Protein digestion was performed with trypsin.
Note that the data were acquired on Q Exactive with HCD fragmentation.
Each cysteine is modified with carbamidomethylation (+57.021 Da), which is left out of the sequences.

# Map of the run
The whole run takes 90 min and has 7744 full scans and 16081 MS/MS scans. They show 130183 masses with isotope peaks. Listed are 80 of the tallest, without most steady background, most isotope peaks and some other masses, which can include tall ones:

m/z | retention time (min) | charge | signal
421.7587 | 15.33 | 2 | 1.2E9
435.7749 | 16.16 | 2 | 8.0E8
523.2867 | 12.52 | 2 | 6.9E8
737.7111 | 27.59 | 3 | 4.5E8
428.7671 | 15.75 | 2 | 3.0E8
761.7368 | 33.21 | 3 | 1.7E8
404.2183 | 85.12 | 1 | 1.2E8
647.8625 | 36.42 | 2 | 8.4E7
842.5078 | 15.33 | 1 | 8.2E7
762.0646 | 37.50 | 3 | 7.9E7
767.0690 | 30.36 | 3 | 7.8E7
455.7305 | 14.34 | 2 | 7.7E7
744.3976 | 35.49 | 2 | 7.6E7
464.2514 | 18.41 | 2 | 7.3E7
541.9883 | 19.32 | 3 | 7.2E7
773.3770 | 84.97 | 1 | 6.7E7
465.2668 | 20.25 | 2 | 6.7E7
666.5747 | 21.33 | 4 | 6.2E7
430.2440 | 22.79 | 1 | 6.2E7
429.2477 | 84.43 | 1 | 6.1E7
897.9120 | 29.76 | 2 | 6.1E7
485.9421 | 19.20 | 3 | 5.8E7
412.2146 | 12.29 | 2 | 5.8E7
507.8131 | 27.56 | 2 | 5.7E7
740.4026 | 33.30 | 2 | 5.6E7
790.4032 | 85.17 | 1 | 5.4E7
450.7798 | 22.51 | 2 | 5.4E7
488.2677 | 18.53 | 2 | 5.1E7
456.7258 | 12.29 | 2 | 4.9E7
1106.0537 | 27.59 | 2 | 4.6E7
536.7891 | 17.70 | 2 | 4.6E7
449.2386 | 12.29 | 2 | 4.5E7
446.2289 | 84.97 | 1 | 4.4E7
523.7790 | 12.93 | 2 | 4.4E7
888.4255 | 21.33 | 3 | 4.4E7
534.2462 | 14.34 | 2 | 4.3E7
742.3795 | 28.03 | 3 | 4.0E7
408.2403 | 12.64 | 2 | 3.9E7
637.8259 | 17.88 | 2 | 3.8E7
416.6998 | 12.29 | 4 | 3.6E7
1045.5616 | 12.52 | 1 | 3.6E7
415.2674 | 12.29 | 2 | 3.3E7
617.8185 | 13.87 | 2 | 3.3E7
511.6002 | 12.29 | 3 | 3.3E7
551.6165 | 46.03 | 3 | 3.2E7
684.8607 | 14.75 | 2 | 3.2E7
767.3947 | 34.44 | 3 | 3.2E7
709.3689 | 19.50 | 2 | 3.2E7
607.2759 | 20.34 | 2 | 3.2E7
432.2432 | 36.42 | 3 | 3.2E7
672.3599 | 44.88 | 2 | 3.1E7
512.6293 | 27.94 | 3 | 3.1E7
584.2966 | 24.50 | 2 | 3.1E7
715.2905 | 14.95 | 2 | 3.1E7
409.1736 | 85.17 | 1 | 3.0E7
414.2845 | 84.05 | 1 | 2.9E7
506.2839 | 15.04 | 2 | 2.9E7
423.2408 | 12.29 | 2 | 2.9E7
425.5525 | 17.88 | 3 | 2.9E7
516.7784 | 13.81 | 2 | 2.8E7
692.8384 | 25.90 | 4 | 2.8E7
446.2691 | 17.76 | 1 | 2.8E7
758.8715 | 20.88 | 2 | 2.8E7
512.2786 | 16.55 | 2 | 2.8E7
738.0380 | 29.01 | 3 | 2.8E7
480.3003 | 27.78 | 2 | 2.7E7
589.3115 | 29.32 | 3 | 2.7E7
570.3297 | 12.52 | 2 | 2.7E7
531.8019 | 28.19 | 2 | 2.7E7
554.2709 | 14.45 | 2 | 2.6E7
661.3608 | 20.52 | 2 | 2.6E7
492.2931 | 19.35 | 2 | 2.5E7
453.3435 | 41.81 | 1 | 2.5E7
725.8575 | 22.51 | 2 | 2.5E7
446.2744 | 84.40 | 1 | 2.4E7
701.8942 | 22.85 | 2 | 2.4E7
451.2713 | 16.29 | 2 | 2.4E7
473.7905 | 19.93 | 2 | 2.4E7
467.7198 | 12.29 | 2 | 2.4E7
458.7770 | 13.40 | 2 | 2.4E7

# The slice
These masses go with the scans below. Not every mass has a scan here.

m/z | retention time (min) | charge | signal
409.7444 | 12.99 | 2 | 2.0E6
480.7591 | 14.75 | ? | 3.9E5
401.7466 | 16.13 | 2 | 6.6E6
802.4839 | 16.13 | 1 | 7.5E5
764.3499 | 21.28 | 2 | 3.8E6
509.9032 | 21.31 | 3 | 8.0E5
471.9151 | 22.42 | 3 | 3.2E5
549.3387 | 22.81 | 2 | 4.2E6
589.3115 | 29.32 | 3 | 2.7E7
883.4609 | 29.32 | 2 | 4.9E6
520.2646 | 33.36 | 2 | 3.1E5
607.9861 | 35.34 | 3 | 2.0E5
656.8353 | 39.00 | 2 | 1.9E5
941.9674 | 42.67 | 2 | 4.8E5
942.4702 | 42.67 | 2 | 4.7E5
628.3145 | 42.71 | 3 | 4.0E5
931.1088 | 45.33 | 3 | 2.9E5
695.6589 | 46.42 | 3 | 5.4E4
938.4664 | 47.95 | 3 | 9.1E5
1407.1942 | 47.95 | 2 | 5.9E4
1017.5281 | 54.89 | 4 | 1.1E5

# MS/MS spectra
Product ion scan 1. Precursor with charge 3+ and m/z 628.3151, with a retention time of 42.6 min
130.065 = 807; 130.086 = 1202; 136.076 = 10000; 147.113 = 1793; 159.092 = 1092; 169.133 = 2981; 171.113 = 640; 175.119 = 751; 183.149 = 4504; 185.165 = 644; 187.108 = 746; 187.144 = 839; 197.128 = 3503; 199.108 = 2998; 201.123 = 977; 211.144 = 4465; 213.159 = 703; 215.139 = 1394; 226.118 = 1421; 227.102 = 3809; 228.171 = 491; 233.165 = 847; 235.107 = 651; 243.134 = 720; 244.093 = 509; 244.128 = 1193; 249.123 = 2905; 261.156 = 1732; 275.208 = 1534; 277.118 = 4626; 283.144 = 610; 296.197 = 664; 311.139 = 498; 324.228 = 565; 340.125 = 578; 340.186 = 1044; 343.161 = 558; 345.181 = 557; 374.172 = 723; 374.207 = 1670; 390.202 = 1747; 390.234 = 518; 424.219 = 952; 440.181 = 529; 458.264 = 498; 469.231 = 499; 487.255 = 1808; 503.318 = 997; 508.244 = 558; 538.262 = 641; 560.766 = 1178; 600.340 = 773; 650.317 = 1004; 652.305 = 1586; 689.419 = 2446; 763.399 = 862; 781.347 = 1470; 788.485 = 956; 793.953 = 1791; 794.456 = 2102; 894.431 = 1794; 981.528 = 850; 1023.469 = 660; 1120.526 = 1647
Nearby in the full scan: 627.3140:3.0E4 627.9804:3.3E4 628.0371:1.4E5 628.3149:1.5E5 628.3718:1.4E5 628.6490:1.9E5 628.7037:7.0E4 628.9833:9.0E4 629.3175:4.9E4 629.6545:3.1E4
Suggested sequence: FELPIYPELENNYNK (almost certain)
Annotated peaks:
130.065 = 807 ?; 130.086 = 1202 y1-NH3; 136.076 = 10000 imm(Y); 147.113 = 1793 y1; 159.092 = 1092 ?; 169.133 = 2981 ?; 171.113 = 640 ?; 175.119 = 751 ?; 183.149 = 4504 int(LP-CO); 185.165 = 644 ?; 187.108 = 746 ?; 187.144 = 839 ?; 197.128 = 3503 ?; 199.108 = 2998 int(PE-CO); 201.123 = 977 ?; 211.144 = 4465 int(LP); 213.159 = 703 ?; 215.139 = 1394 int(EL-CO); 226.118 = 1421 ?; 227.102 = 3809 int(PE); 228.171 = 491 ?; 233.165 = 847 ?; 235.107 = 651 ?; 243.134 = 720 int(EL); 244.093 = 509 int(EN); 244.128 = 1193 y2-NH3; 249.123 = 2905 a2; 261.156 = 1732 y2; 275.208 = 1534 ?; 277.118 = 4626 b2; 283.144 = 610 ?; 296.197 = 664 ?; 311.139 = 498 ?; 324.228 = 565 int(LPI); 340.125 = 578 ?; 340.186 = 1044 int(ELP); 343.161 = 558 ?; 345.181 = 557 ?; 374.172 = 723 ?; 374.207 = 1670 int(PIY); 390.202 = 1747 b3; 390.234 = 518 ?; 424.219 = 952 y3; 440.181 = 529 ?; 458.264 = 498 ?; 469.231 = 499 int(PELE); 487.255 = 1808 b4; 503.318 = 997 ?; 508.244 = 558 ?; 538.262 = 641 y4; 560.766 = 1178 y9++; 600.340 = 773 b5; 650.317 = 1004 ?; 652.305 = 1586 y5; 689.419 = 2446 ?; 763.399 = 862 b6; 781.347 = 1470 y6; 788.485 = 956 ?; 793.953 = 1791 ?; 794.456 = 2102 ?; 894.431 = 1794 y7; 981.528 = 850 ?; 1023.469 = 660 y8; 1120.526 = 1647 y9

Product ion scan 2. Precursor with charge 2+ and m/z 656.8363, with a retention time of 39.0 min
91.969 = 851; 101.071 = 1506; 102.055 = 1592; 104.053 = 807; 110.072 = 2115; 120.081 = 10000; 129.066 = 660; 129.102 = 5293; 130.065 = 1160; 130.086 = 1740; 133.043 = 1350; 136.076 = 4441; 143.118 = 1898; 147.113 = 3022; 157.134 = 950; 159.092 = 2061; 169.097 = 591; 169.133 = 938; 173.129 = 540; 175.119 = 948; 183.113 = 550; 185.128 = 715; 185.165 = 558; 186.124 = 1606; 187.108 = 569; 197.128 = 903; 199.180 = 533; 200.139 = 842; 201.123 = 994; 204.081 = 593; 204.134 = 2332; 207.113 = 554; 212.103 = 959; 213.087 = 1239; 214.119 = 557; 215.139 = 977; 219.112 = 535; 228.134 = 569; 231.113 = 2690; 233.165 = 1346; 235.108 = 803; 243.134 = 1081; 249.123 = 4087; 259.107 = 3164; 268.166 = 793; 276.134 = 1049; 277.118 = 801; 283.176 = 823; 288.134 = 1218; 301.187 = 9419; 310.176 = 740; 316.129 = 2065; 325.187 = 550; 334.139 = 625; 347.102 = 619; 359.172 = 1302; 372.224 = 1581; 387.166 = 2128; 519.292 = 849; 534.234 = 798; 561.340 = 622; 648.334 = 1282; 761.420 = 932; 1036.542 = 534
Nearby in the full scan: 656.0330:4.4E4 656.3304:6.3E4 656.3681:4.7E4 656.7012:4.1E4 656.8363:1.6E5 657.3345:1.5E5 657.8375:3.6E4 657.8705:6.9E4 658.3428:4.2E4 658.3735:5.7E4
Suggested sequence: EFGAFIEFAPGK (more likely than not); else EFGAFLEFAPGK (less likely)
The sequence fits with Ile and with Leu.
Annotated peaks (best match):
91.969 = 851 ?; 101.071 = 1506 int(GA-CO); 102.055 = 1592 a1; 104.053 = 807 ?; 110.072 = 2115 ?; 120.081 = 10000 imm(F); 129.066 = 660 int(GA); 129.102 = 5293 y1-H2O; 130.065 = 1160 ?; 130.086 = 1740 y1-NH3; 133.043 = 1350 ?; 136.076 = 4441 ?; 143.118 = 1898 ?; 147.113 = 3022 y1; 157.134 = 950 ?; 159.092 = 2061 ?; 169.097 = 591 int(AP); 169.133 = 938 ?; 173.129 = 540 ?; 175.119 = 948 ?; 183.113 = 550 ?; 185.128 = 715 ?; 185.165 = 558 ?; 186.124 = 1606 y2-H2O; 187.108 = 569 y2-NH3; 197.128 = 903 ?; 199.180 = 533 ?; 200.139 = 842 ?; 201.123 = 994 ?; 204.081 = 593 ?; 204.134 = 2332 y2; 207.113 = 554 ?; 212.103 = 959 ?; 213.087 = 1239 ?; 214.119 = 557 ?; 215.139 = 977 int(IE-CO); 219.112 = 535 int(AF); 228.134 = 569 ?; 231.113 = 2690 ?; 233.165 = 1346 ?; 235.108 = 803 ?; 243.134 = 1081 int(IE); 249.123 = 4087 a2; 259.107 = 3164 b2-H2O; 268.166 = 793 ?; 276.134 = 1049 int(FGA); 277.118 = 801 b2; 283.176 = 823 y3-H2O; 288.134 = 1218 ?; 301.187 = 9419 y3; 310.176 = 740 ?; 316.129 = 2065 b3-H2O; 325.187 = 550 ?; 334.139 = 625 b3; 347.102 = 619 ?; 359.172 = 1302 ?; 372.224 = 1581 y4; 387.166 = 2128 b4-H2O; 519.292 = 849 y5; 534.234 = 798 b5-H2O; 561.340 = 622 ?; 648.334 = 1282 y6; 761.420 = 932 y7; 1036.542 = 534 y10

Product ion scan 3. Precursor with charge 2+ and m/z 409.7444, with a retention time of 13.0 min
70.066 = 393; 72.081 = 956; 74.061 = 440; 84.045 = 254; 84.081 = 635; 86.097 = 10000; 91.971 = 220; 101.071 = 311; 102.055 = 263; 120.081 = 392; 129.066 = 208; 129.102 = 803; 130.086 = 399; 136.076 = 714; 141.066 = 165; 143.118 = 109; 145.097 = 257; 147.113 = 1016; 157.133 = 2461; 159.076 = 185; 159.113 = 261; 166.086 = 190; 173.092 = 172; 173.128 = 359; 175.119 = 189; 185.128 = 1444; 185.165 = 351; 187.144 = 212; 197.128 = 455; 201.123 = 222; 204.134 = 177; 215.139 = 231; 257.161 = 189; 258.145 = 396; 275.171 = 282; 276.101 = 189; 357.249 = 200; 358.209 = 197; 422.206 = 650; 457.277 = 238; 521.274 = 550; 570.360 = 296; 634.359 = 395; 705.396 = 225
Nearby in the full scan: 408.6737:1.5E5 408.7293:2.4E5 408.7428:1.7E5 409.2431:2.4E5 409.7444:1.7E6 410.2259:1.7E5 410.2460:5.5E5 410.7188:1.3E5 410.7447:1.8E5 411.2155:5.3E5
Suggested sequence: LAIVM[Oxidation]QK (almost certain)
Annotated peaks:
70.066 = 393 ?; 72.081 = 956 imm(V); 74.061 = 440 ?; 84.045 = 254 imm(Q-NH3); 84.081 = 635 imm(K-NH3); 86.097 = 10000 imm(L/I); 91.971 = 220 ?; 101.071 = 311 imm(Q); 102.055 = 263 ?; 120.081 = 392 ?; 129.066 = 208 ?; 129.102 = 803 y1-H2O; 130.086 = 399 y1-NH3; 136.076 = 714 ?; 141.066 = 165 ?; 143.118 = 109 ?; 145.097 = 257 ?; 147.113 = 1016 y1; 157.133 = 2461 a2; 159.076 = 185 ?; 159.113 = 261 ?; 166.086 = 190 ?; 173.092 = 172 ?; 173.128 = 359 ?; 175.119 = 189 ?; 185.128 = 1444 b2; 185.165 = 351 ?; 187.144 = 212 ?; 197.128 = 455 ?; 201.123 = 222 ?; 204.134 = 177 ?; 215.139 = 231 ?; 257.161 = 189 y2-H2O; 258.145 = 396 y2-NH3; 275.171 = 282 y2; 276.101 = 189 int(M[Oxidation]Q); 357.249 = 200 ?; 358.209 = 197 y3-CH4SO; 422.206 = 650 y3; 457.277 = 238 y4-CH4SO; 521.274 = 550 y4; 570.360 = 296 y5-CH4SO; 634.359 = 395 y5; 705.396 = 225 y6

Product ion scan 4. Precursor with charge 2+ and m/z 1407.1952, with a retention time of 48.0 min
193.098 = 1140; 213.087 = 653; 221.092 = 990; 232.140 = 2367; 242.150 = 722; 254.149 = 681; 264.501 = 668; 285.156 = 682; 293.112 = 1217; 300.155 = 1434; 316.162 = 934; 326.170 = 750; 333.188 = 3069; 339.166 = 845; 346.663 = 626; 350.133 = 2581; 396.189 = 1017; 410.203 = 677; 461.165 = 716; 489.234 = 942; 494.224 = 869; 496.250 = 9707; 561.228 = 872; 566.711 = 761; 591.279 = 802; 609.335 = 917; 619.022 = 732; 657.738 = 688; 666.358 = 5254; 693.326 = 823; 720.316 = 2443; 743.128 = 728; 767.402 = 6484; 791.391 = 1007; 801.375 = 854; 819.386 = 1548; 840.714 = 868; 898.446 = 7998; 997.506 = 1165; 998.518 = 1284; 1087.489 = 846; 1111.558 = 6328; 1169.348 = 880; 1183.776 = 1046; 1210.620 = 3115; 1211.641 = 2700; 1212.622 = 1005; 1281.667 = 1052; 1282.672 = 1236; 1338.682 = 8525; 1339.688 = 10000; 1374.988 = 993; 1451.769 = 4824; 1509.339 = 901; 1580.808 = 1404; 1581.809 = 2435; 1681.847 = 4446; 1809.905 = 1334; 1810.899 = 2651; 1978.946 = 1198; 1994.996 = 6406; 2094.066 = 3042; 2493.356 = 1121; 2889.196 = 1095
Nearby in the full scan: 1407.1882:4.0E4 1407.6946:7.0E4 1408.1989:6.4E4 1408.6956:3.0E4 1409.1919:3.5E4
Suggested sequence: AGLEGYEVGQQTELGAVNVMTGIYTGR (almost certain)
Annotated peaks:
193.098 = 1140 int(GY-CO); 213.087 = 653 ?; 221.092 = 990 int(GY); 232.140 = 2367 y2; 242.150 = 722 b3; 254.149 = 681 ?; 264.501 = 668 ?; 285.156 = 682 int(VGQ); 293.112 = 1217 int(YE); 300.155 = 1434 int(GLE); 316.162 = 934 y3-NH3; 326.170 = 750 ?; 333.188 = 3069 y3; 339.166 = 845 ?; 346.663 = 626 ?; 350.133 = 2581 int(EGY); 396.189 = 1017 ?; 410.203 = 677 b5-H2O; 461.165 = 716 ?; 489.234 = 942 ?; 494.224 = 869 ?; 496.250 = 9707 y4; 561.228 = 872 ?; 566.711 = 761 ?; 591.279 = 802 b6; 609.335 = 917 y5; 619.022 = 732 ?; 657.738 = 688 ?; 666.358 = 5254 y6; 693.326 = 823 ?; 720.316 = 2443 b7; 743.128 = 728 ?; 767.402 = 6484 y7; 791.391 = 1007 a8; 801.375 = 854 b8-H2O; 819.386 = 1548 b8; 840.714 = 868 ?; 898.446 = 7998 y8; 997.506 = 1165 y9; 998.518 = 1284 y9 isotope; 1087.489 = 846 ?; 1111.558 = 6328 y10; 1169.348 = 880 ?; 1183.776 = 1046 ?; 1210.620 = 3115 y11; 1211.641 = 2700 ?; 1212.622 = 1005 ?; 1281.667 = 1052 y12; 1282.672 = 1236 y12 isotope; 1338.682 = 8525 y13; 1339.688 = 10000 y13 isotope; 1374.988 = 993 ?; 1451.769 = 4824 y14; 1509.339 = 901 ?; 1580.808 = 1404 y15; 1581.809 = 2435 y15 isotope; 1681.847 = 4446 y16; 1809.905 = 1334 y17; 1810.899 = 2651 y17 isotope; 1978.946 = 1198 ?; 1994.996 = 6406 y19; 2094.066 = 3042 y20; 2493.356 = 1121 ?; 2889.196 = 1095 ?

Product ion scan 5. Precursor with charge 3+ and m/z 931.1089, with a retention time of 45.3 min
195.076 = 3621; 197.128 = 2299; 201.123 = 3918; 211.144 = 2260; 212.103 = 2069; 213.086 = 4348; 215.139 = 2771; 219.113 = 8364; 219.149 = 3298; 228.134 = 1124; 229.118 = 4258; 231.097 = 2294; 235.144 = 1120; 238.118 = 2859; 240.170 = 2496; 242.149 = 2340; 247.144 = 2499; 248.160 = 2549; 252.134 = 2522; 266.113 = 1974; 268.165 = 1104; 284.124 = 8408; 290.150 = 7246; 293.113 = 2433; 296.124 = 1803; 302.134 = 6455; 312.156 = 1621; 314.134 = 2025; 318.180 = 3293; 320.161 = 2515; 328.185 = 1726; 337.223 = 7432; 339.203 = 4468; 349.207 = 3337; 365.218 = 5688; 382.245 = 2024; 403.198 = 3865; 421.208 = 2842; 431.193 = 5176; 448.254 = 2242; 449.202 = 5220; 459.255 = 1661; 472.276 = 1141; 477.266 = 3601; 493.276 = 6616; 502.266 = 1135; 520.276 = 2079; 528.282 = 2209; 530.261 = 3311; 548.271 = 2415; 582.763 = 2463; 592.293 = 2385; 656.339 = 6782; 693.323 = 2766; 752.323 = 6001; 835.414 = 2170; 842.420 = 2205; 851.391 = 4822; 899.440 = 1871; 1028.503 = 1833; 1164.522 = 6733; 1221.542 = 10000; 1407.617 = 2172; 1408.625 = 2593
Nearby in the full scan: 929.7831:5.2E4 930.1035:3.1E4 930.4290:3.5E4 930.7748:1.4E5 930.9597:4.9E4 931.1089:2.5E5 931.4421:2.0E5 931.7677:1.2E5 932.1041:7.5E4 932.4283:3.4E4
Suggested sequence: ETAYVYPGPIQYWGPSEVCDQTTK with an M+2 precursor (highly likely)
Annotated peaks:
195.076 = 3621 ?; 197.128 = 2299 ?; 201.123 = 3918 ?; 211.144 = 2260 ?; 212.103 = 2069 ?; 213.086 = 4348 b2-H2O; 215.139 = 2771 ?; 219.113 = 8364 ?; 219.149 = 3298 ?; 228.134 = 1124 ?; 229.118 = 4258 ?; 231.097 = 2294 b2; 235.144 = 1120 ?; 238.118 = 2859 ?; 240.170 = 2496 ?; 242.149 = 2340 ?; 247.144 = 2499 ?; 248.160 = 2549 y2; 252.134 = 2522 int(PGP); 266.113 = 1974 ?; 268.165 = 1104 int(GPI); 284.124 = 8408 b3-H2O; 290.150 = 7246 ?; 293.113 = 2433 ?; 296.124 = 1803 int(PSE-H2O); 302.134 = 6455 b3; 312.156 = 1621 ?; 314.134 = 2025 int(PSE); 318.180 = 3293 ?; 320.161 = 2515 ?; 328.185 = 1726 ?; 337.223 = 7432 ?; 339.203 = 4468 int(PIQ); 349.207 = 3337 y3; 365.218 = 5688 int(PGPI); 382.245 = 2024 ?; 403.198 = 3865 ?; 421.208 = 2842 ?; 431.193 = 5176 ?; 448.254 = 2242 ?; 449.202 = 5220 ?; 459.255 = 1661 y4-H2O; 472.276 = 1141 ?; 477.266 = 3601 y4; 493.276 = 6616 int(PGPIQ); 502.266 = 1135 int(PIQY); 520.276 = 2079 ?; 528.282 = 2209 ?; 530.261 = 3311 ?; 548.271 = 2415 ?; 582.763 = 2463 y10++; 592.293 = 2385 y5; 656.339 = 6782 int(PGPIQY); 693.323 = 2766 ?; 752.323 = 6001 y6; 835.414 = 2170 ?; 842.420 = 2205 ?; 851.391 = 4822 y7; 899.440 = 1871 ?; 1028.503 = 1833 ?; 1164.522 = 6733 y10; 1221.542 = 10000 y11; 1407.617 = 2172 y12; 1408.625 = 2593 y12 isotope

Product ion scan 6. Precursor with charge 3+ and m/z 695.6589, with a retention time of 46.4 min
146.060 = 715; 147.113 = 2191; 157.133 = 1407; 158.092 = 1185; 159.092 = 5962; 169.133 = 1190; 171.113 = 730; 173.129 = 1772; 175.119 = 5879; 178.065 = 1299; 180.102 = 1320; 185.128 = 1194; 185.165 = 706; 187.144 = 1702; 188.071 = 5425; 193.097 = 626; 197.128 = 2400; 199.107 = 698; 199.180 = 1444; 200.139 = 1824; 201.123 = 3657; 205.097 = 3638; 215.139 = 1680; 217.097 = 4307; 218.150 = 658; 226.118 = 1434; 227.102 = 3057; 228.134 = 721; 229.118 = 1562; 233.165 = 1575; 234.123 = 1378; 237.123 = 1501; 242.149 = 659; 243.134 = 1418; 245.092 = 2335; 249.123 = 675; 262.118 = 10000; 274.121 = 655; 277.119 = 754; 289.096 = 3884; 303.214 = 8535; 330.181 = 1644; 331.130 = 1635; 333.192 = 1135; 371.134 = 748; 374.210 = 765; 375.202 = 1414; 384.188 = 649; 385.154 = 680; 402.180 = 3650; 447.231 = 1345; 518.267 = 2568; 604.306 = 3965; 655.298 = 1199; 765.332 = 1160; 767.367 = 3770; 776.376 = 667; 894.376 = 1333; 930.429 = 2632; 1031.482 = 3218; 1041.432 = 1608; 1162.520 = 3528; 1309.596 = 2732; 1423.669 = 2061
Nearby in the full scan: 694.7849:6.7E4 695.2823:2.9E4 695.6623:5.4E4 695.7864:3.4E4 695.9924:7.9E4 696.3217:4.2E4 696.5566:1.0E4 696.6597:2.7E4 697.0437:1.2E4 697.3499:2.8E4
Suggested sequence: FNICQLFMTYYGEDKR (almost certain)
Annotated peaks:
146.060 = 715 ?; 147.113 = 2191 ?; 157.133 = 1407 ?; 158.092 = 1185 y1-NH3; 159.092 = 5962 ?; 169.133 = 1190 ?; 171.113 = 730 ?; 173.129 = 1772 ?; 175.119 = 5879 y1; 178.065 = 1299 ?; 180.102 = 1320 ?; 185.128 = 1194 ?; 185.165 = 706 ?; 187.144 = 1702 ?; 188.071 = 5425 ?; 193.097 = 626 ?; 197.128 = 2400 ?; 199.107 = 698 ?; 199.180 = 1444 ?; 200.139 = 1824 ?; 201.123 = 3657 ?; 205.097 = 3638 ?; 215.139 = 1680 ?; 217.097 = 4307 ?; 218.150 = 658 ?; 226.118 = 1434 ?; 227.102 = 3057 ?; 228.134 = 721 ?; 229.118 = 1562 ?; 233.165 = 1575 ?; 234.123 = 1378 a2; 237.123 = 1501 ?; 242.149 = 659 ?; 243.134 = 1418 ?; 245.092 = 2335 b2-NH3; 249.123 = 675 ?; 262.118 = 10000 b2; 274.121 = 655 ?; 277.119 = 754 ?; 289.096 = 3884 ?; 303.214 = 8535 y2; 330.181 = 1644 ?; 331.130 = 1635 ?; 333.192 = 1135 ?; 371.134 = 748 ?; 374.210 = 765 ?; 375.202 = 1414 b3; 384.188 = 649 y6++; 385.154 = 680 ?; 402.180 = 3650 int(ICQ); 447.231 = 1345 ?; 518.267 = 2568 ?; 604.306 = 3965 y5; 655.298 = 1199 y10++; 765.332 = 1160 ?; 767.367 = 3770 y6; 776.376 = 667 b6; 894.376 = 1333 ?; 930.429 = 2632 y7; 1031.482 = 3218 y8; 1041.432 = 1608 ?; 1162.520 = 3528 y9; 1309.596 = 2732 y10; 1423.669 = 2061 ?

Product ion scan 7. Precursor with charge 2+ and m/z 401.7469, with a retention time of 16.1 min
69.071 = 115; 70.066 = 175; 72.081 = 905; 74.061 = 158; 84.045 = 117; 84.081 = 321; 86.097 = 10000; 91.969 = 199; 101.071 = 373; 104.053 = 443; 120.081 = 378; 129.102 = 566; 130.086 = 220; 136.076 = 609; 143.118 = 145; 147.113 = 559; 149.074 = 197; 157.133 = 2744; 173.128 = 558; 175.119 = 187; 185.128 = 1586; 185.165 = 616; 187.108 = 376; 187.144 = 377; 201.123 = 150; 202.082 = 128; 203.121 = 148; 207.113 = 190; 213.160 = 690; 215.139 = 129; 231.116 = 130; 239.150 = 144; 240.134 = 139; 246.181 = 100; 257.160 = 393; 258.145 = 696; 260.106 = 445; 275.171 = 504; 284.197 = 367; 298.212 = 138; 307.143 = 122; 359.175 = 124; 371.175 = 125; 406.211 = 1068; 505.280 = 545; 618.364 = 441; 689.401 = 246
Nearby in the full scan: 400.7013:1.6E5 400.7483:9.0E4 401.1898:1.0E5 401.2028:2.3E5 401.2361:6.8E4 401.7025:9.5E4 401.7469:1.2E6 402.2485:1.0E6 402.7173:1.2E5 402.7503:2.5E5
Compared with scan 3, the neutral mass is about 16.00 Da lighter. Shared peaks include scan 3's b2, y1 and y2. Moved by the same mass: scan 3's y3 to 406.211, y4 to 505.280, y5 to 618.364, y6 to 689.401.
Suggested sequence: LAIVMQK (almost certain)
Annotated peaks:
69.071 = 115 ?; 70.066 = 175 ?; 72.081 = 905 imm(V); 74.061 = 158 ?; 84.045 = 117 imm(Q-NH3); 84.081 = 321 imm(K-NH3); 86.097 = 10000 imm(L/I); 91.969 = 199 ?; 101.071 = 373 imm(Q); 104.053 = 443 imm(M); 120.081 = 378 ?; 129.102 = 566 y1-H2O; 130.086 = 220 y1-NH3; 136.076 = 609 ?; 143.118 = 145 ?; 147.113 = 559 y1; 149.074 = 197 ?; 157.133 = 2744 a2; 173.128 = 558 ?; 175.119 = 187 ?; 185.128 = 1586 b2; 185.165 = 616 int(IV-CO); 187.108 = 376 ?; 187.144 = 377 ?; 201.123 = 150 ?; 202.082 = 128 ?; 203.121 = 148 int(VM-CO); 207.113 = 190 ?; 213.160 = 690 int(IV); 215.139 = 129 ?; 231.116 = 130 int(VM); 239.150 = 144 ?; 240.134 = 139 ?; 246.181 = 100 ?; 257.160 = 393 y2-H2O; 258.145 = 696 y2-NH3; 260.106 = 445 int(MQ); 275.171 = 504 y2; 284.197 = 367 int(AIV); 298.212 = 138 b3; 307.143 = 122 ?; 359.175 = 124 int(VMQ); 371.175 = 125 ?; 406.211 = 1068 y3; 505.280 = 545 y4; 618.364 = 441 y5; 689.401 = 246 y6

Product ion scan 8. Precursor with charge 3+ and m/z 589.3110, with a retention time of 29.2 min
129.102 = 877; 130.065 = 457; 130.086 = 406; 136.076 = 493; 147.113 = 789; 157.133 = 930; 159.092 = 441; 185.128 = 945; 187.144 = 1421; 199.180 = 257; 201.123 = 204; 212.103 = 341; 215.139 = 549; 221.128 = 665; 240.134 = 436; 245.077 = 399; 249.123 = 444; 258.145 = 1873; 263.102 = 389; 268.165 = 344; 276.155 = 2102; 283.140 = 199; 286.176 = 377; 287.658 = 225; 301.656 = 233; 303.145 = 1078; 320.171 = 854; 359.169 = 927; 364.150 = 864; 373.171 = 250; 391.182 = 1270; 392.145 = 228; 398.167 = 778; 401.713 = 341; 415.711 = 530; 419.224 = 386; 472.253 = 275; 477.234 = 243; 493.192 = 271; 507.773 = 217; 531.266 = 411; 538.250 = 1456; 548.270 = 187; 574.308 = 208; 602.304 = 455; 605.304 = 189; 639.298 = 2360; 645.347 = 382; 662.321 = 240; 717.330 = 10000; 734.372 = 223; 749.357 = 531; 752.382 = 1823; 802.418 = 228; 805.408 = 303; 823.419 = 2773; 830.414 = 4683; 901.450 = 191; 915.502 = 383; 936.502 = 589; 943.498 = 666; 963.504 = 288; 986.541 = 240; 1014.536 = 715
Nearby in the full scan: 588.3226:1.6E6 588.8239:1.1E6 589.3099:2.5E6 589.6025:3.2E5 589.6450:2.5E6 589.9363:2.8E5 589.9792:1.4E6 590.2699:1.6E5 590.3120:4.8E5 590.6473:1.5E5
Suggested sequence: YRPNADIIALTFDEK (almost certain)
Annotated peaks:
129.102 = 877 y1-H2O; 130.065 = 457 ?; 130.086 = 406 y1-NH3; 136.076 = 493 imm(Y); 147.113 = 789 y1; 157.133 = 930 int(IA-CO); 159.092 = 441 ?; 185.128 = 945 int(IA); 187.144 = 1421 int(LT-CO); 199.180 = 257 ?; 201.123 = 204 ?; 212.103 = 341 int(PN); 215.139 = 549 int(LT); 221.128 = 665 int(TF-CO); 240.134 = 436 ?; 245.077 = 399 int(DE); 249.123 = 444 int(TF); 258.145 = 1873 y2-H2O; 263.102 = 389 int(FD); 268.165 = 344 int(ALT-H2O); 276.155 = 2102 y2; 283.140 = 199 int(PNA); 286.176 = 377 int(ALT); 287.658 = 225 ?; 301.656 = 233 b5++; 303.145 = 1078 b2-NH3; 320.171 = 854 b2; 359.169 = 927 b6++; 364.150 = 864 int(TFD); 373.171 = 250 y3-H2O; 391.182 = 1270 y3; 392.145 = 228 int(FDE); 398.167 = 778 int(PNAD); 401.713 = 341 ?; 415.711 = 530 b7++; 419.224 = 386 ?; 472.253 = 275 b8++; 477.234 = 243 int(LTFD); 493.192 = 271 int(TFDE); 507.773 = 217 b9++; 531.266 = 411 b4; 538.250 = 1456 y4; 548.270 = 187 ?; 574.308 = 208 a5; 602.304 = 455 b5; 605.304 = 189 ?; 639.298 = 2360 y5; 645.347 = 382 ?; 662.321 = 240 ?; 717.330 = 10000 b6; 734.372 = 223 y6-H2O; 749.357 = 531 ?; 752.382 = 1823 y6; 802.418 = 228 a7; 805.408 = 303 y7-H2O; 823.419 = 2773 y7; 830.414 = 4683 b7; 901.450 = 191 ?; 915.502 = 383 a8; 936.502 = 589 y8; 943.498 = 666 b8; 963.504 = 288 ?; 986.541 = 240 a9; 1014.536 = 715 b9

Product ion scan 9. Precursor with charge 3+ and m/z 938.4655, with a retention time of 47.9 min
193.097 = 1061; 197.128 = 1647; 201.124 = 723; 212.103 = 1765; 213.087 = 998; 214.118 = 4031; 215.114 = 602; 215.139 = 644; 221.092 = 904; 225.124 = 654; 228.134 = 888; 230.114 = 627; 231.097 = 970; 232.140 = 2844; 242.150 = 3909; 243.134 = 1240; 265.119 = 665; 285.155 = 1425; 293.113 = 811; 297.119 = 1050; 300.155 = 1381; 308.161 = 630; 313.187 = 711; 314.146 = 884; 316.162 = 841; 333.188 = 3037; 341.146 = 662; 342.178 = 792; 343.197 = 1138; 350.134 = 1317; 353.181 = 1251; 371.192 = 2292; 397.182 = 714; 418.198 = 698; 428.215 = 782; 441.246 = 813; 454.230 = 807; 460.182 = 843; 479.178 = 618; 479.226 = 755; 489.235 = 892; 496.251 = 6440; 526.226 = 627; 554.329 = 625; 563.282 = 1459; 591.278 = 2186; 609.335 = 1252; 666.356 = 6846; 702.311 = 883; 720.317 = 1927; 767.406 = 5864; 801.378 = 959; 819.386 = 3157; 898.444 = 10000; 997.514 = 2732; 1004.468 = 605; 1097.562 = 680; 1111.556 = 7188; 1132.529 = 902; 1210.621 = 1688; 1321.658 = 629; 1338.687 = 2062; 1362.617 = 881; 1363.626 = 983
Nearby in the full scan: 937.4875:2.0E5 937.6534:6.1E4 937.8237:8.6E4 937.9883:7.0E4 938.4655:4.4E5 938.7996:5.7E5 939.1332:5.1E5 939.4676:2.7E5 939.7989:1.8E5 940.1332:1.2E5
The same neutral mass as scan 4, at another charge and at about the same time. Shared peaks include that scan's y5, y6, y7, y8, y9, y10, y11 and y13.
Suggested sequence: AGLEGYEVGQQTELGAVNVMTGIYTGR (almost certain)
Annotated peaks:
193.097 = 1061 int(GY-CO); 197.128 = 1647 ?; 201.124 = 723 ?; 212.103 = 1765 int(QT-H2O); 213.087 = 998 int(TE-H2O); 214.118 = 4031 int(VN); 215.114 = 602 y2-NH3; 215.139 = 644 int(LE-CO); 221.092 = 904 int(GY); 225.124 = 654 int(LE-H2O); 228.134 = 888 int(GAV); 230.114 = 627 int(QT); 231.097 = 970 int(TE); 232.140 = 2844 y2; 242.150 = 3909 b3; 243.134 = 1240 int(LE); 265.119 = 665 int(YT); 285.155 = 1425 int(VGQ); 293.113 = 811 int(YE); 297.119 = 1050 ?; 300.155 = 1381 int(GLE); 308.161 = 630 ?; 313.187 = 711 int(VNV); 314.146 = 884 int(GQQ); 316.162 = 841 y3-NH3; 333.188 = 3037 y3; 341.146 = 662 ?; 342.178 = 792 int(GAVN); 343.197 = 1138 a4; 350.134 = 1317 int(EGY); 353.181 = 1251 b4-H2O; 371.192 = 2292 b4; 397.182 = 714 ?; 418.198 = 698 ?; 428.215 = 782 b5; 441.246 = 813 ?; 454.230 = 807 ?; 460.182 = 843 ?; 479.178 = 618 int(EGYE); 479.226 = 755 y4-NH3; 489.235 = 892 ?; 496.251 = 6440 y4; 526.226 = 627 ?; 554.329 = 625 ?; 563.282 = 1459 a6; 591.278 = 2186 b6; 609.335 = 1252 y5; 666.356 = 6846 y6; 702.311 = 883 b7-H2O; 720.317 = 1927 b7; 767.406 = 5864 y7; 801.378 = 959 b8-H2O; 819.386 = 3157 b8; 898.444 = 10000 y8; 997.514 = 2732 y9; 1004.468 = 605 b10; 1097.562 = 680 ?; 1111.556 = 7188 y10; 1132.529 = 902 b11; 1210.621 = 1688 y11; 1321.658 = 629 y13-NH3; 1338.687 = 2062 y13; 1362.617 = 881 b13; 1363.626 = 983 b13 isotope

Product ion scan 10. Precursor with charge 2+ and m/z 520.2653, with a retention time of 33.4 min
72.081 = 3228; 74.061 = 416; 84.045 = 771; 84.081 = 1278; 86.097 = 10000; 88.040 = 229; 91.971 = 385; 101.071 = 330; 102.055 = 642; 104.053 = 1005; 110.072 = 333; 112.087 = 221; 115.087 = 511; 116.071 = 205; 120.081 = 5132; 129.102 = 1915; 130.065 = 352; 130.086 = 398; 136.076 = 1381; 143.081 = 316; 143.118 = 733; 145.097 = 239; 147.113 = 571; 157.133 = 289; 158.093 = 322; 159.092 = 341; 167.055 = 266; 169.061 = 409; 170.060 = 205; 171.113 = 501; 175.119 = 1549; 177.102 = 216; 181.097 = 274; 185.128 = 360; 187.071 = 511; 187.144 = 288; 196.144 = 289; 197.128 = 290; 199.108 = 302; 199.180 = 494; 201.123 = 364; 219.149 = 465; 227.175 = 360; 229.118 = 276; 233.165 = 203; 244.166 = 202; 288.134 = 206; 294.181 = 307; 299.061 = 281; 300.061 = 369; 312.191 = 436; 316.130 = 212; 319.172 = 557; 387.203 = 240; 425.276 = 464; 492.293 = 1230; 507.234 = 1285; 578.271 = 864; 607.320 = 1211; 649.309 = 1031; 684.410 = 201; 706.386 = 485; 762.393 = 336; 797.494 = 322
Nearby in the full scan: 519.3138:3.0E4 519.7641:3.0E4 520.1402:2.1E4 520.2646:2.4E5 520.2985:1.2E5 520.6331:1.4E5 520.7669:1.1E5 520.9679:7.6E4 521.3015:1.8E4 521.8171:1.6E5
Suggested sequence: EGFVDGFLR (highly likely)
Annotated peaks:
72.081 = 3228 imm(V); 74.061 = 416 ?; 84.045 = 771 imm(E-H2O); 84.081 = 1278 ?; 86.097 = 10000 imm(L/I); 88.040 = 229 imm(D); 91.971 = 385 ?; 101.071 = 330 ?; 102.055 = 642 a1; 104.053 = 1005 ?; 110.072 = 333 ?; 112.087 = 221 imm(R-NH3); 115.087 = 511 ?; 116.071 = 205 ?; 120.081 = 5132 imm(F); 129.102 = 1915 ?; 130.065 = 352 ?; 130.086 = 398 ?; 136.076 = 1381 ?; 143.081 = 316 ?; 143.118 = 733 ?; 145.097 = 239 ?; 147.113 = 571 ?; 157.133 = 289 ?; 158.093 = 322 y1-NH3; 159.092 = 341 ?; 167.055 = 266 ?; 169.061 = 409 b2-H2O; 170.060 = 205 ?; 171.113 = 501 ?; 175.119 = 1549 y1; 177.102 = 216 ?; 181.097 = 274 ?; 185.128 = 360 ?; 187.071 = 511 b2; 187.144 = 288 ?; 196.144 = 289 ?; 197.128 = 290 ?; 199.108 = 302 ?; 199.180 = 494 ?; 201.123 = 364 ?; 219.149 = 465 ?; 227.175 = 360 ?; 229.118 = 276 ?; 233.165 = 203 ?; 244.166 = 202 ?; 288.134 = 206 ?; 294.181 = 307 ?; 299.061 = 281 ?; 300.061 = 369 ?; 312.191 = 436 ?; 316.130 = 212 b3-H2O; 319.172 = 557 ?; 387.203 = 240 ?; 425.276 = 464 ?; 492.293 = 1230 y4; 507.234 = 1285 ?; 578.271 = 864 ?; 607.320 = 1211 y5; 649.309 = 1031 ?; 684.410 = 201 ?; 706.386 = 485 y6; 762.393 = 336 ?; 797.494 = 322 ?
Probably co-isolated: MKPTLLLLAAGMGSR (3+, m/z 520.30): 319.172 is y3, 507.234 is y5, 578.271 is y6, 649.309 is y7, 684.410 is b6, 762.393 is y8, 797.494 is b7

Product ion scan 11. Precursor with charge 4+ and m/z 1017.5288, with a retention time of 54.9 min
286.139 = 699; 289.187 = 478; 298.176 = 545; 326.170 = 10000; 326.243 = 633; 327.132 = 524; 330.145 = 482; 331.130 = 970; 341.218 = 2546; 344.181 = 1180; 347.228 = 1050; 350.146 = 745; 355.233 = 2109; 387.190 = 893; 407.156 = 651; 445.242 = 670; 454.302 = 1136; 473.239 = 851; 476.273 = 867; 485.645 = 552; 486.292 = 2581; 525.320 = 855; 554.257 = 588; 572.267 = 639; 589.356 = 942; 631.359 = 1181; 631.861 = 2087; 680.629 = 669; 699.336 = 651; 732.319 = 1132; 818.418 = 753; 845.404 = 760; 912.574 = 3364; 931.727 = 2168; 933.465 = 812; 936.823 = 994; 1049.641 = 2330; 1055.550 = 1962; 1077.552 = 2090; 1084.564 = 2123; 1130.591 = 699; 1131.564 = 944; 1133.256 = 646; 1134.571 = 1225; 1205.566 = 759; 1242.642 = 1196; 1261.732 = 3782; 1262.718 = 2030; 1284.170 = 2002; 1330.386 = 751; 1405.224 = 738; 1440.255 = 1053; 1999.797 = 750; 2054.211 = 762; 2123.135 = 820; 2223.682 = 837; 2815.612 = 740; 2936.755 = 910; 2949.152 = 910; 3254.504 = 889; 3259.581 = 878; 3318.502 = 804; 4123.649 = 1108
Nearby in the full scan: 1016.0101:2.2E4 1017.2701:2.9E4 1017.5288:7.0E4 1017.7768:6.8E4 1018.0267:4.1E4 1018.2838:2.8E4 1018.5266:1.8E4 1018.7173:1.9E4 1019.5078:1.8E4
Suggested sequence: TEIPEVFSGDIAGAIGLKN[Deamidated]TTTGDSLTDPDHPLILESLK with an M+1 precursor (about even); else TEIPEVFSGDIAGAIGLKNTTTGDSLTDPDHPLILESLK with an M+2 precursor (less likely)
The 1 Da shift has two readings: isotope or deamidation.
Annotated peaks (best match):
286.139 = 699 int(GDI); 289.187 = 478 ?; 298.176 = 545 ?; 326.170 = 10000 b3-H2O; 326.243 = 633 ?; 327.132 = 524 ?; 330.145 = 482 ?; 331.130 = 970 ?; 341.218 = 2546 ?; 344.181 = 1180 b3; 347.228 = 1050 y3; 350.146 = 745 int(PDH); 355.233 = 2109 int(AIGL); 387.190 = 893 ?; 407.156 = 651 int(FSGD); 445.242 = 670 ?; 454.302 = 1136 ?; 473.239 = 851 int(PEVF); 476.273 = 867 y4; 485.645 = 552 ?; 486.292 = 2581 ?; 525.320 = 855 y9++; 554.257 = 588 ?; 572.267 = 639 ?; 589.356 = 942 y5; 631.359 = 1181 y11++; 631.861 = 2087 y11++ isotope; 680.629 = 669 ?; 699.336 = 651 ?; 732.319 = 1132 ?; 818.418 = 753 ?; 845.404 = 760 ?; 912.574 = 3364 y8; 931.727 = 2168 ?; 933.465 = 812 ?; 936.823 = 994 ?; 1049.641 = 2330 y9; 1055.550 = 1962 ?; 1077.552 = 2090 ?; 1084.564 = 2123 ?; 1130.591 = 699 ?; 1131.564 = 944 ?; 1133.256 = 646 y33+++; 1134.571 = 1225 y21++; 1205.566 = 759 ?; 1242.642 = 1196 ?; 1261.732 = 3782 y11; 1262.718 = 2030 ?; 1284.170 = 2002 ?; 1330.386 = 751 ?; 1405.224 = 738 ?; 1440.255 = 1053 ?; 1999.797 = 750 ?; 2054.211 = 762 ?; 2123.135 = 820 ?; 2223.682 = 837 ?; 2815.612 = 740 ?; 2936.755 = 910 ?; 2949.152 = 910 ?; 3254.504 = 889 ?; 3259.581 = 878 ?; 3318.502 = 804 ?; 4123.649 = 1108 ?

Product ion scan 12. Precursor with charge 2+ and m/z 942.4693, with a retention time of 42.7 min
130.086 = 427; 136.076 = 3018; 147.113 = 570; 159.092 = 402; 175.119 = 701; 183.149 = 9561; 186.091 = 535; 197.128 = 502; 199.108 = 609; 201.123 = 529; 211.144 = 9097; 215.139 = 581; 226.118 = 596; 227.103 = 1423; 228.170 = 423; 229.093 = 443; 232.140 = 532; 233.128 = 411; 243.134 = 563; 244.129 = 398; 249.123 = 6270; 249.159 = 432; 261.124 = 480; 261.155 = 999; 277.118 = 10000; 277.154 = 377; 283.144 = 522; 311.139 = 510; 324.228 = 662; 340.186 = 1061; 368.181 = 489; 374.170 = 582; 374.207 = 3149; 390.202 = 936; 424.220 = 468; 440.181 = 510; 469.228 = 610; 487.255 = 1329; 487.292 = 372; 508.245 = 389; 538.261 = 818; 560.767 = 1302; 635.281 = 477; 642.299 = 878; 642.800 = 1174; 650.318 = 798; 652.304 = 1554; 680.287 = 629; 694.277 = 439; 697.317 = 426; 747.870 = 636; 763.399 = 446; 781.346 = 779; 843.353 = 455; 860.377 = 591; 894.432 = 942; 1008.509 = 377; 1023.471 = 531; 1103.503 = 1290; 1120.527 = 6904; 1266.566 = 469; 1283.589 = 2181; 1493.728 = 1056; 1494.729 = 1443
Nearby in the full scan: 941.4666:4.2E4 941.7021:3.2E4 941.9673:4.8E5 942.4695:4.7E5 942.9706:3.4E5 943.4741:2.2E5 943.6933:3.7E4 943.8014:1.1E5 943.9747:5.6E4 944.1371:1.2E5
Suggested sequence: FELPIYPELENNYNK with an M+1 precursor (almost certain)
Annotated peaks:
130.086 = 427 y1-NH3; 136.076 = 3018 imm(Y); 147.113 = 570 y1; 159.092 = 402 ?; 175.119 = 701 ?; 183.149 = 9561 int(LP-CO); 186.091 = 535 ?; 197.128 = 502 ?; 199.108 = 609 int(PE-CO); 201.123 = 529 ?; 211.144 = 9097 int(LP); 215.139 = 581 int(EL-CO); 226.118 = 596 ?; 227.103 = 1423 int(PE); 228.170 = 423 ?; 229.093 = 443 int(NN); 232.140 = 532 ?; 233.128 = 411 int(YP-CO); 243.134 = 563 int(EL); 244.129 = 398 y2-NH3; 249.123 = 6270 a2; 249.159 = 432 int(IY-CO); 261.124 = 480 int(YP); 261.155 = 999 y2; 277.118 = 10000 b2; 277.154 = 377 int(IY); 283.144 = 522 ?; 311.139 = 510 ?; 324.228 = 662 int(LPI); 340.186 = 1061 int(ELP); 368.181 = 489 ?; 374.170 = 582 ?; 374.207 = 3149 int(PIY); 390.202 = 936 b3; 424.220 = 468 y3; 440.181 = 510 ?; 469.228 = 610 int(PELE); 487.255 = 1329 b4; 487.292 = 372 int(LPIY); 508.245 = 389 ?; 538.261 = 818 y4; 560.767 = 1302 y9++; 635.281 = 477 y5-NH3; 642.299 = 878 y10++; 642.800 = 1174 y10++ isotope; 650.318 = 798 ?; 652.304 = 1554 y5; 680.287 = 629 ?; 694.277 = 439 ?; 697.317 = 426 int(PELENN); 747.870 = 636 ?; 763.399 = 446 b6; 781.346 = 779 y6; 843.353 = 455 ?; 860.377 = 591 ?; 894.432 = 942 y7; 1008.509 = 377 ?; 1023.471 = 531 y8; 1103.503 = 1290 y9-NH3; 1120.527 = 6904 y9; 1266.566 = 469 y10-NH3; 1283.589 = 2181 y10; 1493.728 = 1056 y12; 1494.729 = 1443 y12 isotope

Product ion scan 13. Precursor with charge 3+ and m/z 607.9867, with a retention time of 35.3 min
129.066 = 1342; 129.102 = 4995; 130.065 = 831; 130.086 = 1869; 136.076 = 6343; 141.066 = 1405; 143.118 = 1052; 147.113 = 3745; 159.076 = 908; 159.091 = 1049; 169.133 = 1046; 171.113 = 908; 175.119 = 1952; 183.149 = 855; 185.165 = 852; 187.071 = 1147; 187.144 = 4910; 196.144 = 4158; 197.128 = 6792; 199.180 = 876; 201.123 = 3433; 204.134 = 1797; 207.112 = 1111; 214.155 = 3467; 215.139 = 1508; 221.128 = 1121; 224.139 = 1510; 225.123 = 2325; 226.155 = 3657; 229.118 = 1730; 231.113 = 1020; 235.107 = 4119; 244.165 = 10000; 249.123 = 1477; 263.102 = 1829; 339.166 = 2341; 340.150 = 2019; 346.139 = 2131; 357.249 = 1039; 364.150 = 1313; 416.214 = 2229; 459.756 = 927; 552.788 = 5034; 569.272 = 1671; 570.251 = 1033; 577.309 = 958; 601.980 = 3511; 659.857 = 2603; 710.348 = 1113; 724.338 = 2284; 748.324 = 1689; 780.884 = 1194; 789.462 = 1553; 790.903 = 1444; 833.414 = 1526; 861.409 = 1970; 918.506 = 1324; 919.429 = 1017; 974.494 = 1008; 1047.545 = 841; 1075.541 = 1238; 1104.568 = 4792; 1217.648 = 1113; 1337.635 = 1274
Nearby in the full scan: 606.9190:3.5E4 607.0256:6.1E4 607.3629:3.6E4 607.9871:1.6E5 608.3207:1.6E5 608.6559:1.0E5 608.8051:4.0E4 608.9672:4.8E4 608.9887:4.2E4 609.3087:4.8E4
Suggested sequence: QLDFTIGEEFRELPK (almost certain)
Annotated peaks:
129.066 = 1342 ?; 129.102 = 4995 y1-H2O; 130.065 = 831 ?; 130.086 = 1869 y1-NH3; 136.076 = 6343 ?; 141.066 = 1405 ?; 143.118 = 1052 ?; 147.113 = 3745 y1; 159.076 = 908 ?; 159.091 = 1049 ?; 169.133 = 1046 ?; 171.113 = 908 ?; 175.119 = 1952 ?; 183.149 = 855 ?; 185.165 = 852 ?; 187.071 = 1147 ?; 187.144 = 4910 ?; 196.144 = 4158 ?; 197.128 = 6792 ?; 199.180 = 876 ?; 201.123 = 3433 ?; 204.134 = 1797 ?; 207.112 = 1111 ?; 214.155 = 3467 a2; 215.139 = 1508 ?; 221.128 = 1121 ?; 224.139 = 1510 b2-H2O; 225.123 = 2325 b2-NH3; 226.155 = 3657 y2-H2O; 229.118 = 1730 ?; 231.113 = 1020 ?; 235.107 = 4119 ?; 244.165 = 10000 y2; 249.123 = 1477 ?; 263.102 = 1829 ?; 339.166 = 2341 b3-H2O; 340.150 = 2019 b3-NH3; 346.139 = 2131 int(DFT-H2O); 357.249 = 1039 y3; 364.150 = 1313 int(DFT); 416.214 = 2229 ?; 459.756 = 927 y7++; 552.788 = 5034 y9++; 569.272 = 1671 ?; 570.251 = 1033 ?; 577.309 = 958 ?; 601.980 = 3511 parent-H2O+++; 659.857 = 2603 y11++; 710.348 = 1113 ?; 724.338 = 2284 ?; 748.324 = 1689 ?; 780.884 = 1194 b13-H2O++; 789.462 = 1553 y6; 790.903 = 1444 y13++; 833.414 = 1526 ?; 861.409 = 1970 ?; 918.506 = 1324 y7; 919.429 = 1017 ?; 974.494 = 1008 ?; 1047.545 = 841 y8; 1075.541 = 1238 ?; 1104.568 = 4792 y9; 1217.648 = 1113 y10; 1337.635 = 1274 ?

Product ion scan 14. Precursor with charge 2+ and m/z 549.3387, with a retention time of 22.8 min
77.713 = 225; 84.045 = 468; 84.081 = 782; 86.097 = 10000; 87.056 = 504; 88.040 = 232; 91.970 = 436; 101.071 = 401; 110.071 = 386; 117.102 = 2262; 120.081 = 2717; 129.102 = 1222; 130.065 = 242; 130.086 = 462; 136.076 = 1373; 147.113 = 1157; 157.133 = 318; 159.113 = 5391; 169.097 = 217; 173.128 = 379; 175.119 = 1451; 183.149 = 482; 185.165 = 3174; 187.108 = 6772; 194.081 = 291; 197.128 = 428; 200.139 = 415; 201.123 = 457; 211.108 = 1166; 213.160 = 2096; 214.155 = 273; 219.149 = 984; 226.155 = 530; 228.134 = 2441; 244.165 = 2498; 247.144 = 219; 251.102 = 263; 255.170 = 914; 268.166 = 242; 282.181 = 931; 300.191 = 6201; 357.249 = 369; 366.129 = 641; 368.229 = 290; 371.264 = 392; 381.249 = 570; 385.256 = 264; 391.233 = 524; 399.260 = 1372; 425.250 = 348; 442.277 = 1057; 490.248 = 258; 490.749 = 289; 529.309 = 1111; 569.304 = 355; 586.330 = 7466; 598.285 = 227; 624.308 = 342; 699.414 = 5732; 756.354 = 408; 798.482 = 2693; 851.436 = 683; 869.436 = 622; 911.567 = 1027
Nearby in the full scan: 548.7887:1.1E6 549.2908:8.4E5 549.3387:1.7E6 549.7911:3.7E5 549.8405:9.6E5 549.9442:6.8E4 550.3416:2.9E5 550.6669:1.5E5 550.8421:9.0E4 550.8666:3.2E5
Suggested sequence: SVIVIGSGPIR (almost certain)
Annotated peaks:
77.713 = 225 ?; 84.045 = 468 ?; 84.081 = 782 ?; 86.097 = 10000 imm(L/I); 87.056 = 504 ?; 88.040 = 232 ?; 91.970 = 436 ?; 101.071 = 401 ?; 110.071 = 386 ?; 117.102 = 2262 ?; 120.081 = 2717 ?; 129.102 = 1222 ?; 130.065 = 242 ?; 130.086 = 462 ?; 136.076 = 1373 ?; 147.113 = 1157 ?; 157.133 = 318 ?; 159.113 = 5391 a2; 169.097 = 217 b2-H2O; 173.128 = 379 ?; 175.119 = 1451 y1; 183.149 = 482 ?; 185.165 = 3174 int(VI-CO); 187.108 = 6772 b2; 194.081 = 291 ?; 197.128 = 428 ?; 200.139 = 415 ?; 201.123 = 457 ?; 211.108 = 1166 ?; 213.160 = 2096 int(VI); 214.155 = 273 ?; 219.149 = 984 ?; 226.155 = 530 ?; 228.134 = 2441 ?; 244.165 = 2498 ?; 247.144 = 219 ?; 251.102 = 263 ?; 255.170 = 914 ?; 268.166 = 242 int(GPI); 282.181 = 931 b3-H2O; 300.191 = 6201 b3; 357.249 = 369 ?; 366.129 = 641 ?; 368.229 = 290 y3-NH3; 371.264 = 392 a4; 381.249 = 570 b4-H2O; 385.256 = 264 y3; 391.233 = 524 y8-NH3++; 399.260 = 1372 b4; 425.250 = 348 y4-NH3; 442.277 = 1057 y4; 490.248 = 258 ?; 490.749 = 289 ?; 529.309 = 1111 y5; 569.304 = 355 y6-NH3; 586.330 = 7466 y6; 598.285 = 227 ?; 624.308 = 342 ?; 699.414 = 5732 y7; 756.354 = 408 ?; 798.482 = 2693 y8; 851.436 = 683 ?; 869.436 = 622 ?; 911.567 = 1027 y9

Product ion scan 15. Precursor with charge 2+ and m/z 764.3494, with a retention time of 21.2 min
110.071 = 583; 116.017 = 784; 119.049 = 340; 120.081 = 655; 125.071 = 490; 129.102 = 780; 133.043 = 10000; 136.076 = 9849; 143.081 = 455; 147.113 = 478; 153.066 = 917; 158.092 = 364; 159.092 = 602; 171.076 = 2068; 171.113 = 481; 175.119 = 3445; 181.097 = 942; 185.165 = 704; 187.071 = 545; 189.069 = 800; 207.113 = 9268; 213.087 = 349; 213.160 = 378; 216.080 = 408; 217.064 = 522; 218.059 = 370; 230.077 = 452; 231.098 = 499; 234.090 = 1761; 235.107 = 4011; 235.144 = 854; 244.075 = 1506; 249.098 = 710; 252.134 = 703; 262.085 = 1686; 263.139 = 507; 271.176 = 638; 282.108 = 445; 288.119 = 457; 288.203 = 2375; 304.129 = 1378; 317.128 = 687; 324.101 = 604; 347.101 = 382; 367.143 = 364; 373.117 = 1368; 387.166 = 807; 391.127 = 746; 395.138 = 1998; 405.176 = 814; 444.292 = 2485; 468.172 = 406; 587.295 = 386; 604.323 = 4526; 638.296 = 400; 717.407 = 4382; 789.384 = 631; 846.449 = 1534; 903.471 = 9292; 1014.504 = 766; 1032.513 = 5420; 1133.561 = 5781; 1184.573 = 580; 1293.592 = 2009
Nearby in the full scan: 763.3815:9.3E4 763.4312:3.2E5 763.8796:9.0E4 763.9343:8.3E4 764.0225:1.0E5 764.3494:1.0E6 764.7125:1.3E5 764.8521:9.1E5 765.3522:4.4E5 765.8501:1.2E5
Suggested sequence: AYCTEGEICGVLR (almost certain)
Annotated peaks:
110.071 = 583 ?; 116.017 = 784 ?; 119.049 = 340 ?; 120.081 = 655 ?; 125.071 = 490 ?; 129.102 = 780 ?; 133.043 = 10000 imm(C(cam)); 136.076 = 9849 imm(Y); 143.081 = 455 ?; 147.113 = 478 ?; 153.066 = 917 ?; 158.092 = 364 y1-NH3; 159.092 = 602 ?; 171.076 = 2068 ?; 171.113 = 481 ?; 175.119 = 3445 y1; 181.097 = 942 ?; 185.165 = 704 int(VL-CO); 187.071 = 545 int(EG); 189.069 = 800 ?; 207.113 = 9268 a2; 213.087 = 349 int(TE-H2O); 213.160 = 378 int(VL); 216.080 = 408 ?; 217.064 = 522 ?; 218.059 = 370 int(CG); 230.077 = 452 ?; 231.098 = 499 int(TE); 234.090 = 1761 int(CT-CO); 235.107 = 4011 b2; 235.144 = 854 ?; 244.075 = 1506 int(CT-H2O); 249.098 = 710 ?; 252.134 = 703 ?; 262.085 = 1686 int(CT); 263.139 = 507 ?; 271.176 = 638 y2-NH3; 282.108 = 445 ?; 288.119 = 457 int(TEG); 288.203 = 2375 y2; 304.129 = 1378 ?; 317.128 = 687 int(CGV); 324.101 = 604 int(YC); 347.101 = 382 ?; 367.143 = 364 a3; 373.117 = 1368 int(CTE-H2O); 387.166 = 807 ?; 391.127 = 746 int(CTE); 395.138 = 1998 b3; 405.176 = 814 ?; 444.292 = 2485 y4; 468.172 = 406 ?; 587.295 = 386 y5-NH3; 604.323 = 4526 y5; 638.296 = 400 y11-H2O++; 717.407 = 4382 y6; 789.384 = 631 ?; 846.449 = 1534 y7; 903.471 = 9292 y8; 1014.504 = 766 y9-H2O; 1032.513 = 5420 y9; 1133.561 = 5781 y10; 1184.573 = 580 ?; 1293.592 = 2009 y11

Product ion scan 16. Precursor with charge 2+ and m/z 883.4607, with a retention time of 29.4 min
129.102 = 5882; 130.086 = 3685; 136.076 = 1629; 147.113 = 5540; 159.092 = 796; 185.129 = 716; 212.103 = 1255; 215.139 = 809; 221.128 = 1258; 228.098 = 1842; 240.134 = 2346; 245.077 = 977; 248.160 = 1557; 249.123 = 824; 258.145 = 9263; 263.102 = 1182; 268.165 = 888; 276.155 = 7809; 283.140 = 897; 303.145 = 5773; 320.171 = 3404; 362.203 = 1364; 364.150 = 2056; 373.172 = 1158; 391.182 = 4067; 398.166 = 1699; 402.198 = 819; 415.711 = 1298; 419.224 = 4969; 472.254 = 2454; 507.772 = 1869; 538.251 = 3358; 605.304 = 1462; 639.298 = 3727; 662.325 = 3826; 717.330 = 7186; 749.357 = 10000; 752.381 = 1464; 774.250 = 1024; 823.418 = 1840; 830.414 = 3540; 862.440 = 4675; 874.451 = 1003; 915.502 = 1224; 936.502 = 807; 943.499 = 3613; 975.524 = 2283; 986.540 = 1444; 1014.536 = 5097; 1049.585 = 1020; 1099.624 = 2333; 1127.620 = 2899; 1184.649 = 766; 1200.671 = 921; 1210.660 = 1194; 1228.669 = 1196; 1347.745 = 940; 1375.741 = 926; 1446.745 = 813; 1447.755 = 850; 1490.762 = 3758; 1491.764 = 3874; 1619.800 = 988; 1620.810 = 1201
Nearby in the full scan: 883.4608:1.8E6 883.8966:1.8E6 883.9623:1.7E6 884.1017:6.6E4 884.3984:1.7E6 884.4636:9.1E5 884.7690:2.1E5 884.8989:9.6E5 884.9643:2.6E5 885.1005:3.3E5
The same neutral mass as scan 8, at another charge and at about the same time. The peaks in common include that scan's y1, y2, y3, y4, y5, y6, y7 and y8.
Suggested sequence: YRPNADIIALTFDEK (almost certain)
Annotated peaks:
129.102 = 5882 y1-H2O; 130.086 = 3685 y1-NH3; 136.076 = 1629 imm(Y); 147.113 = 5540 y1; 159.092 = 796 ?; 185.129 = 716 int(IA); 212.103 = 1255 int(PN); 215.139 = 809 int(LT); 221.128 = 1258 int(TF-CO); 228.098 = 1842 ?; 240.134 = 2346 ?; 245.077 = 977 int(DE); 248.160 = 1557 ?; 249.123 = 824 int(TF); 258.145 = 9263 y2-H2O; 263.102 = 1182 int(FD); 268.165 = 888 ?; 276.155 = 7809 y2; 283.140 = 897 int(PNA); 303.145 = 5773 b2-NH3; 320.171 = 3404 b2; 362.203 = 1364 ?; 364.150 = 2056 int(TFD); 373.172 = 1158 y3-H2O; 391.182 = 4067 y3; 398.166 = 1699 int(PNAD); 402.198 = 819 ?; 415.711 = 1298 b7++; 419.224 = 4969 ?; 472.254 = 2454 b8++; 507.772 = 1869 b9++; 538.251 = 3358 y4; 605.304 = 1462 ?; 639.298 = 3727 y5; 662.325 = 3826 ?; 717.330 = 7186 b6; 749.357 = 10000 ?; 752.381 = 1464 y6; 774.250 = 1024 ?; 823.418 = 1840 y7; 830.414 = 3540 b7; 862.440 = 4675 ?; 874.451 = 1003 parent-H2O++; 915.502 = 1224 a8; 936.502 = 807 y8; 943.499 = 3613 b8; 975.524 = 2283 ?; 986.540 = 1444 a9; 1014.536 = 5097 b9; 1049.585 = 1020 y9; 1099.624 = 2333 a10; 1127.620 = 2899 b10; 1184.649 = 766 ?; 1200.671 = 921 a11; 1210.660 = 1194 b11-H2O; 1228.669 = 1196 b11; 1347.745 = 940 a12; 1375.741 = 926 b12; 1446.745 = 813 y13; 1447.755 = 850 y13 isotope; 1490.762 = 3758 b13; 1491.764 = 3874 b13 isotope; 1619.800 = 988 b14; 1620.810 = 1201 b14 isotope

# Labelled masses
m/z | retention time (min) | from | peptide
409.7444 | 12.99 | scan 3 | LAIVM[Oxidation]QK
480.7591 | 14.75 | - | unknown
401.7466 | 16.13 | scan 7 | LAIVMQK
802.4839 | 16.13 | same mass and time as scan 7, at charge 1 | LAIVMQK
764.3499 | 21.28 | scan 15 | AYCTEGEICGVLR
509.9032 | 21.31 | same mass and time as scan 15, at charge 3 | AYCTEGEICGVLR
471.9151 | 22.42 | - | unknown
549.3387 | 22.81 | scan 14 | SVIVIGSGPIR
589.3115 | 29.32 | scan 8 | YRPNADIIALTFDEK
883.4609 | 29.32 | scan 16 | YRPNADIIALTFDEK
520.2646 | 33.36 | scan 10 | EGFVDGFLR
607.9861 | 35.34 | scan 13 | QLDFTIGEEFRELPK
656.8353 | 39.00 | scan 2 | EFGAFIEFAPGK (I or L uncertain)
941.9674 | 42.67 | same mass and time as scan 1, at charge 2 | FELPIYPELENNYNK
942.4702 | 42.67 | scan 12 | FELPIYPELENNYNK with an M+1 precursor
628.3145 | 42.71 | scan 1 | FELPIYPELENNYNK
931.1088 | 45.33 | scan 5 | ETAYVYPGPIQYWGPSEVCDQTTK with an M+2 precursor
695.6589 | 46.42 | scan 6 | FNICQLFMTYYGEDKR
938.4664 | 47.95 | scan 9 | AGLEGYEVGQQTELGAVNVMTGIYTGR
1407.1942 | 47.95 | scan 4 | AGLEGYEVGQQTELGAVNVMTGIYTGR
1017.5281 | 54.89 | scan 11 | TEIPEVFSGDIAGAIGLKN[Deamidated]TTTGDSLTDPDHPLILESLK with an M+1 precursor (uncertain)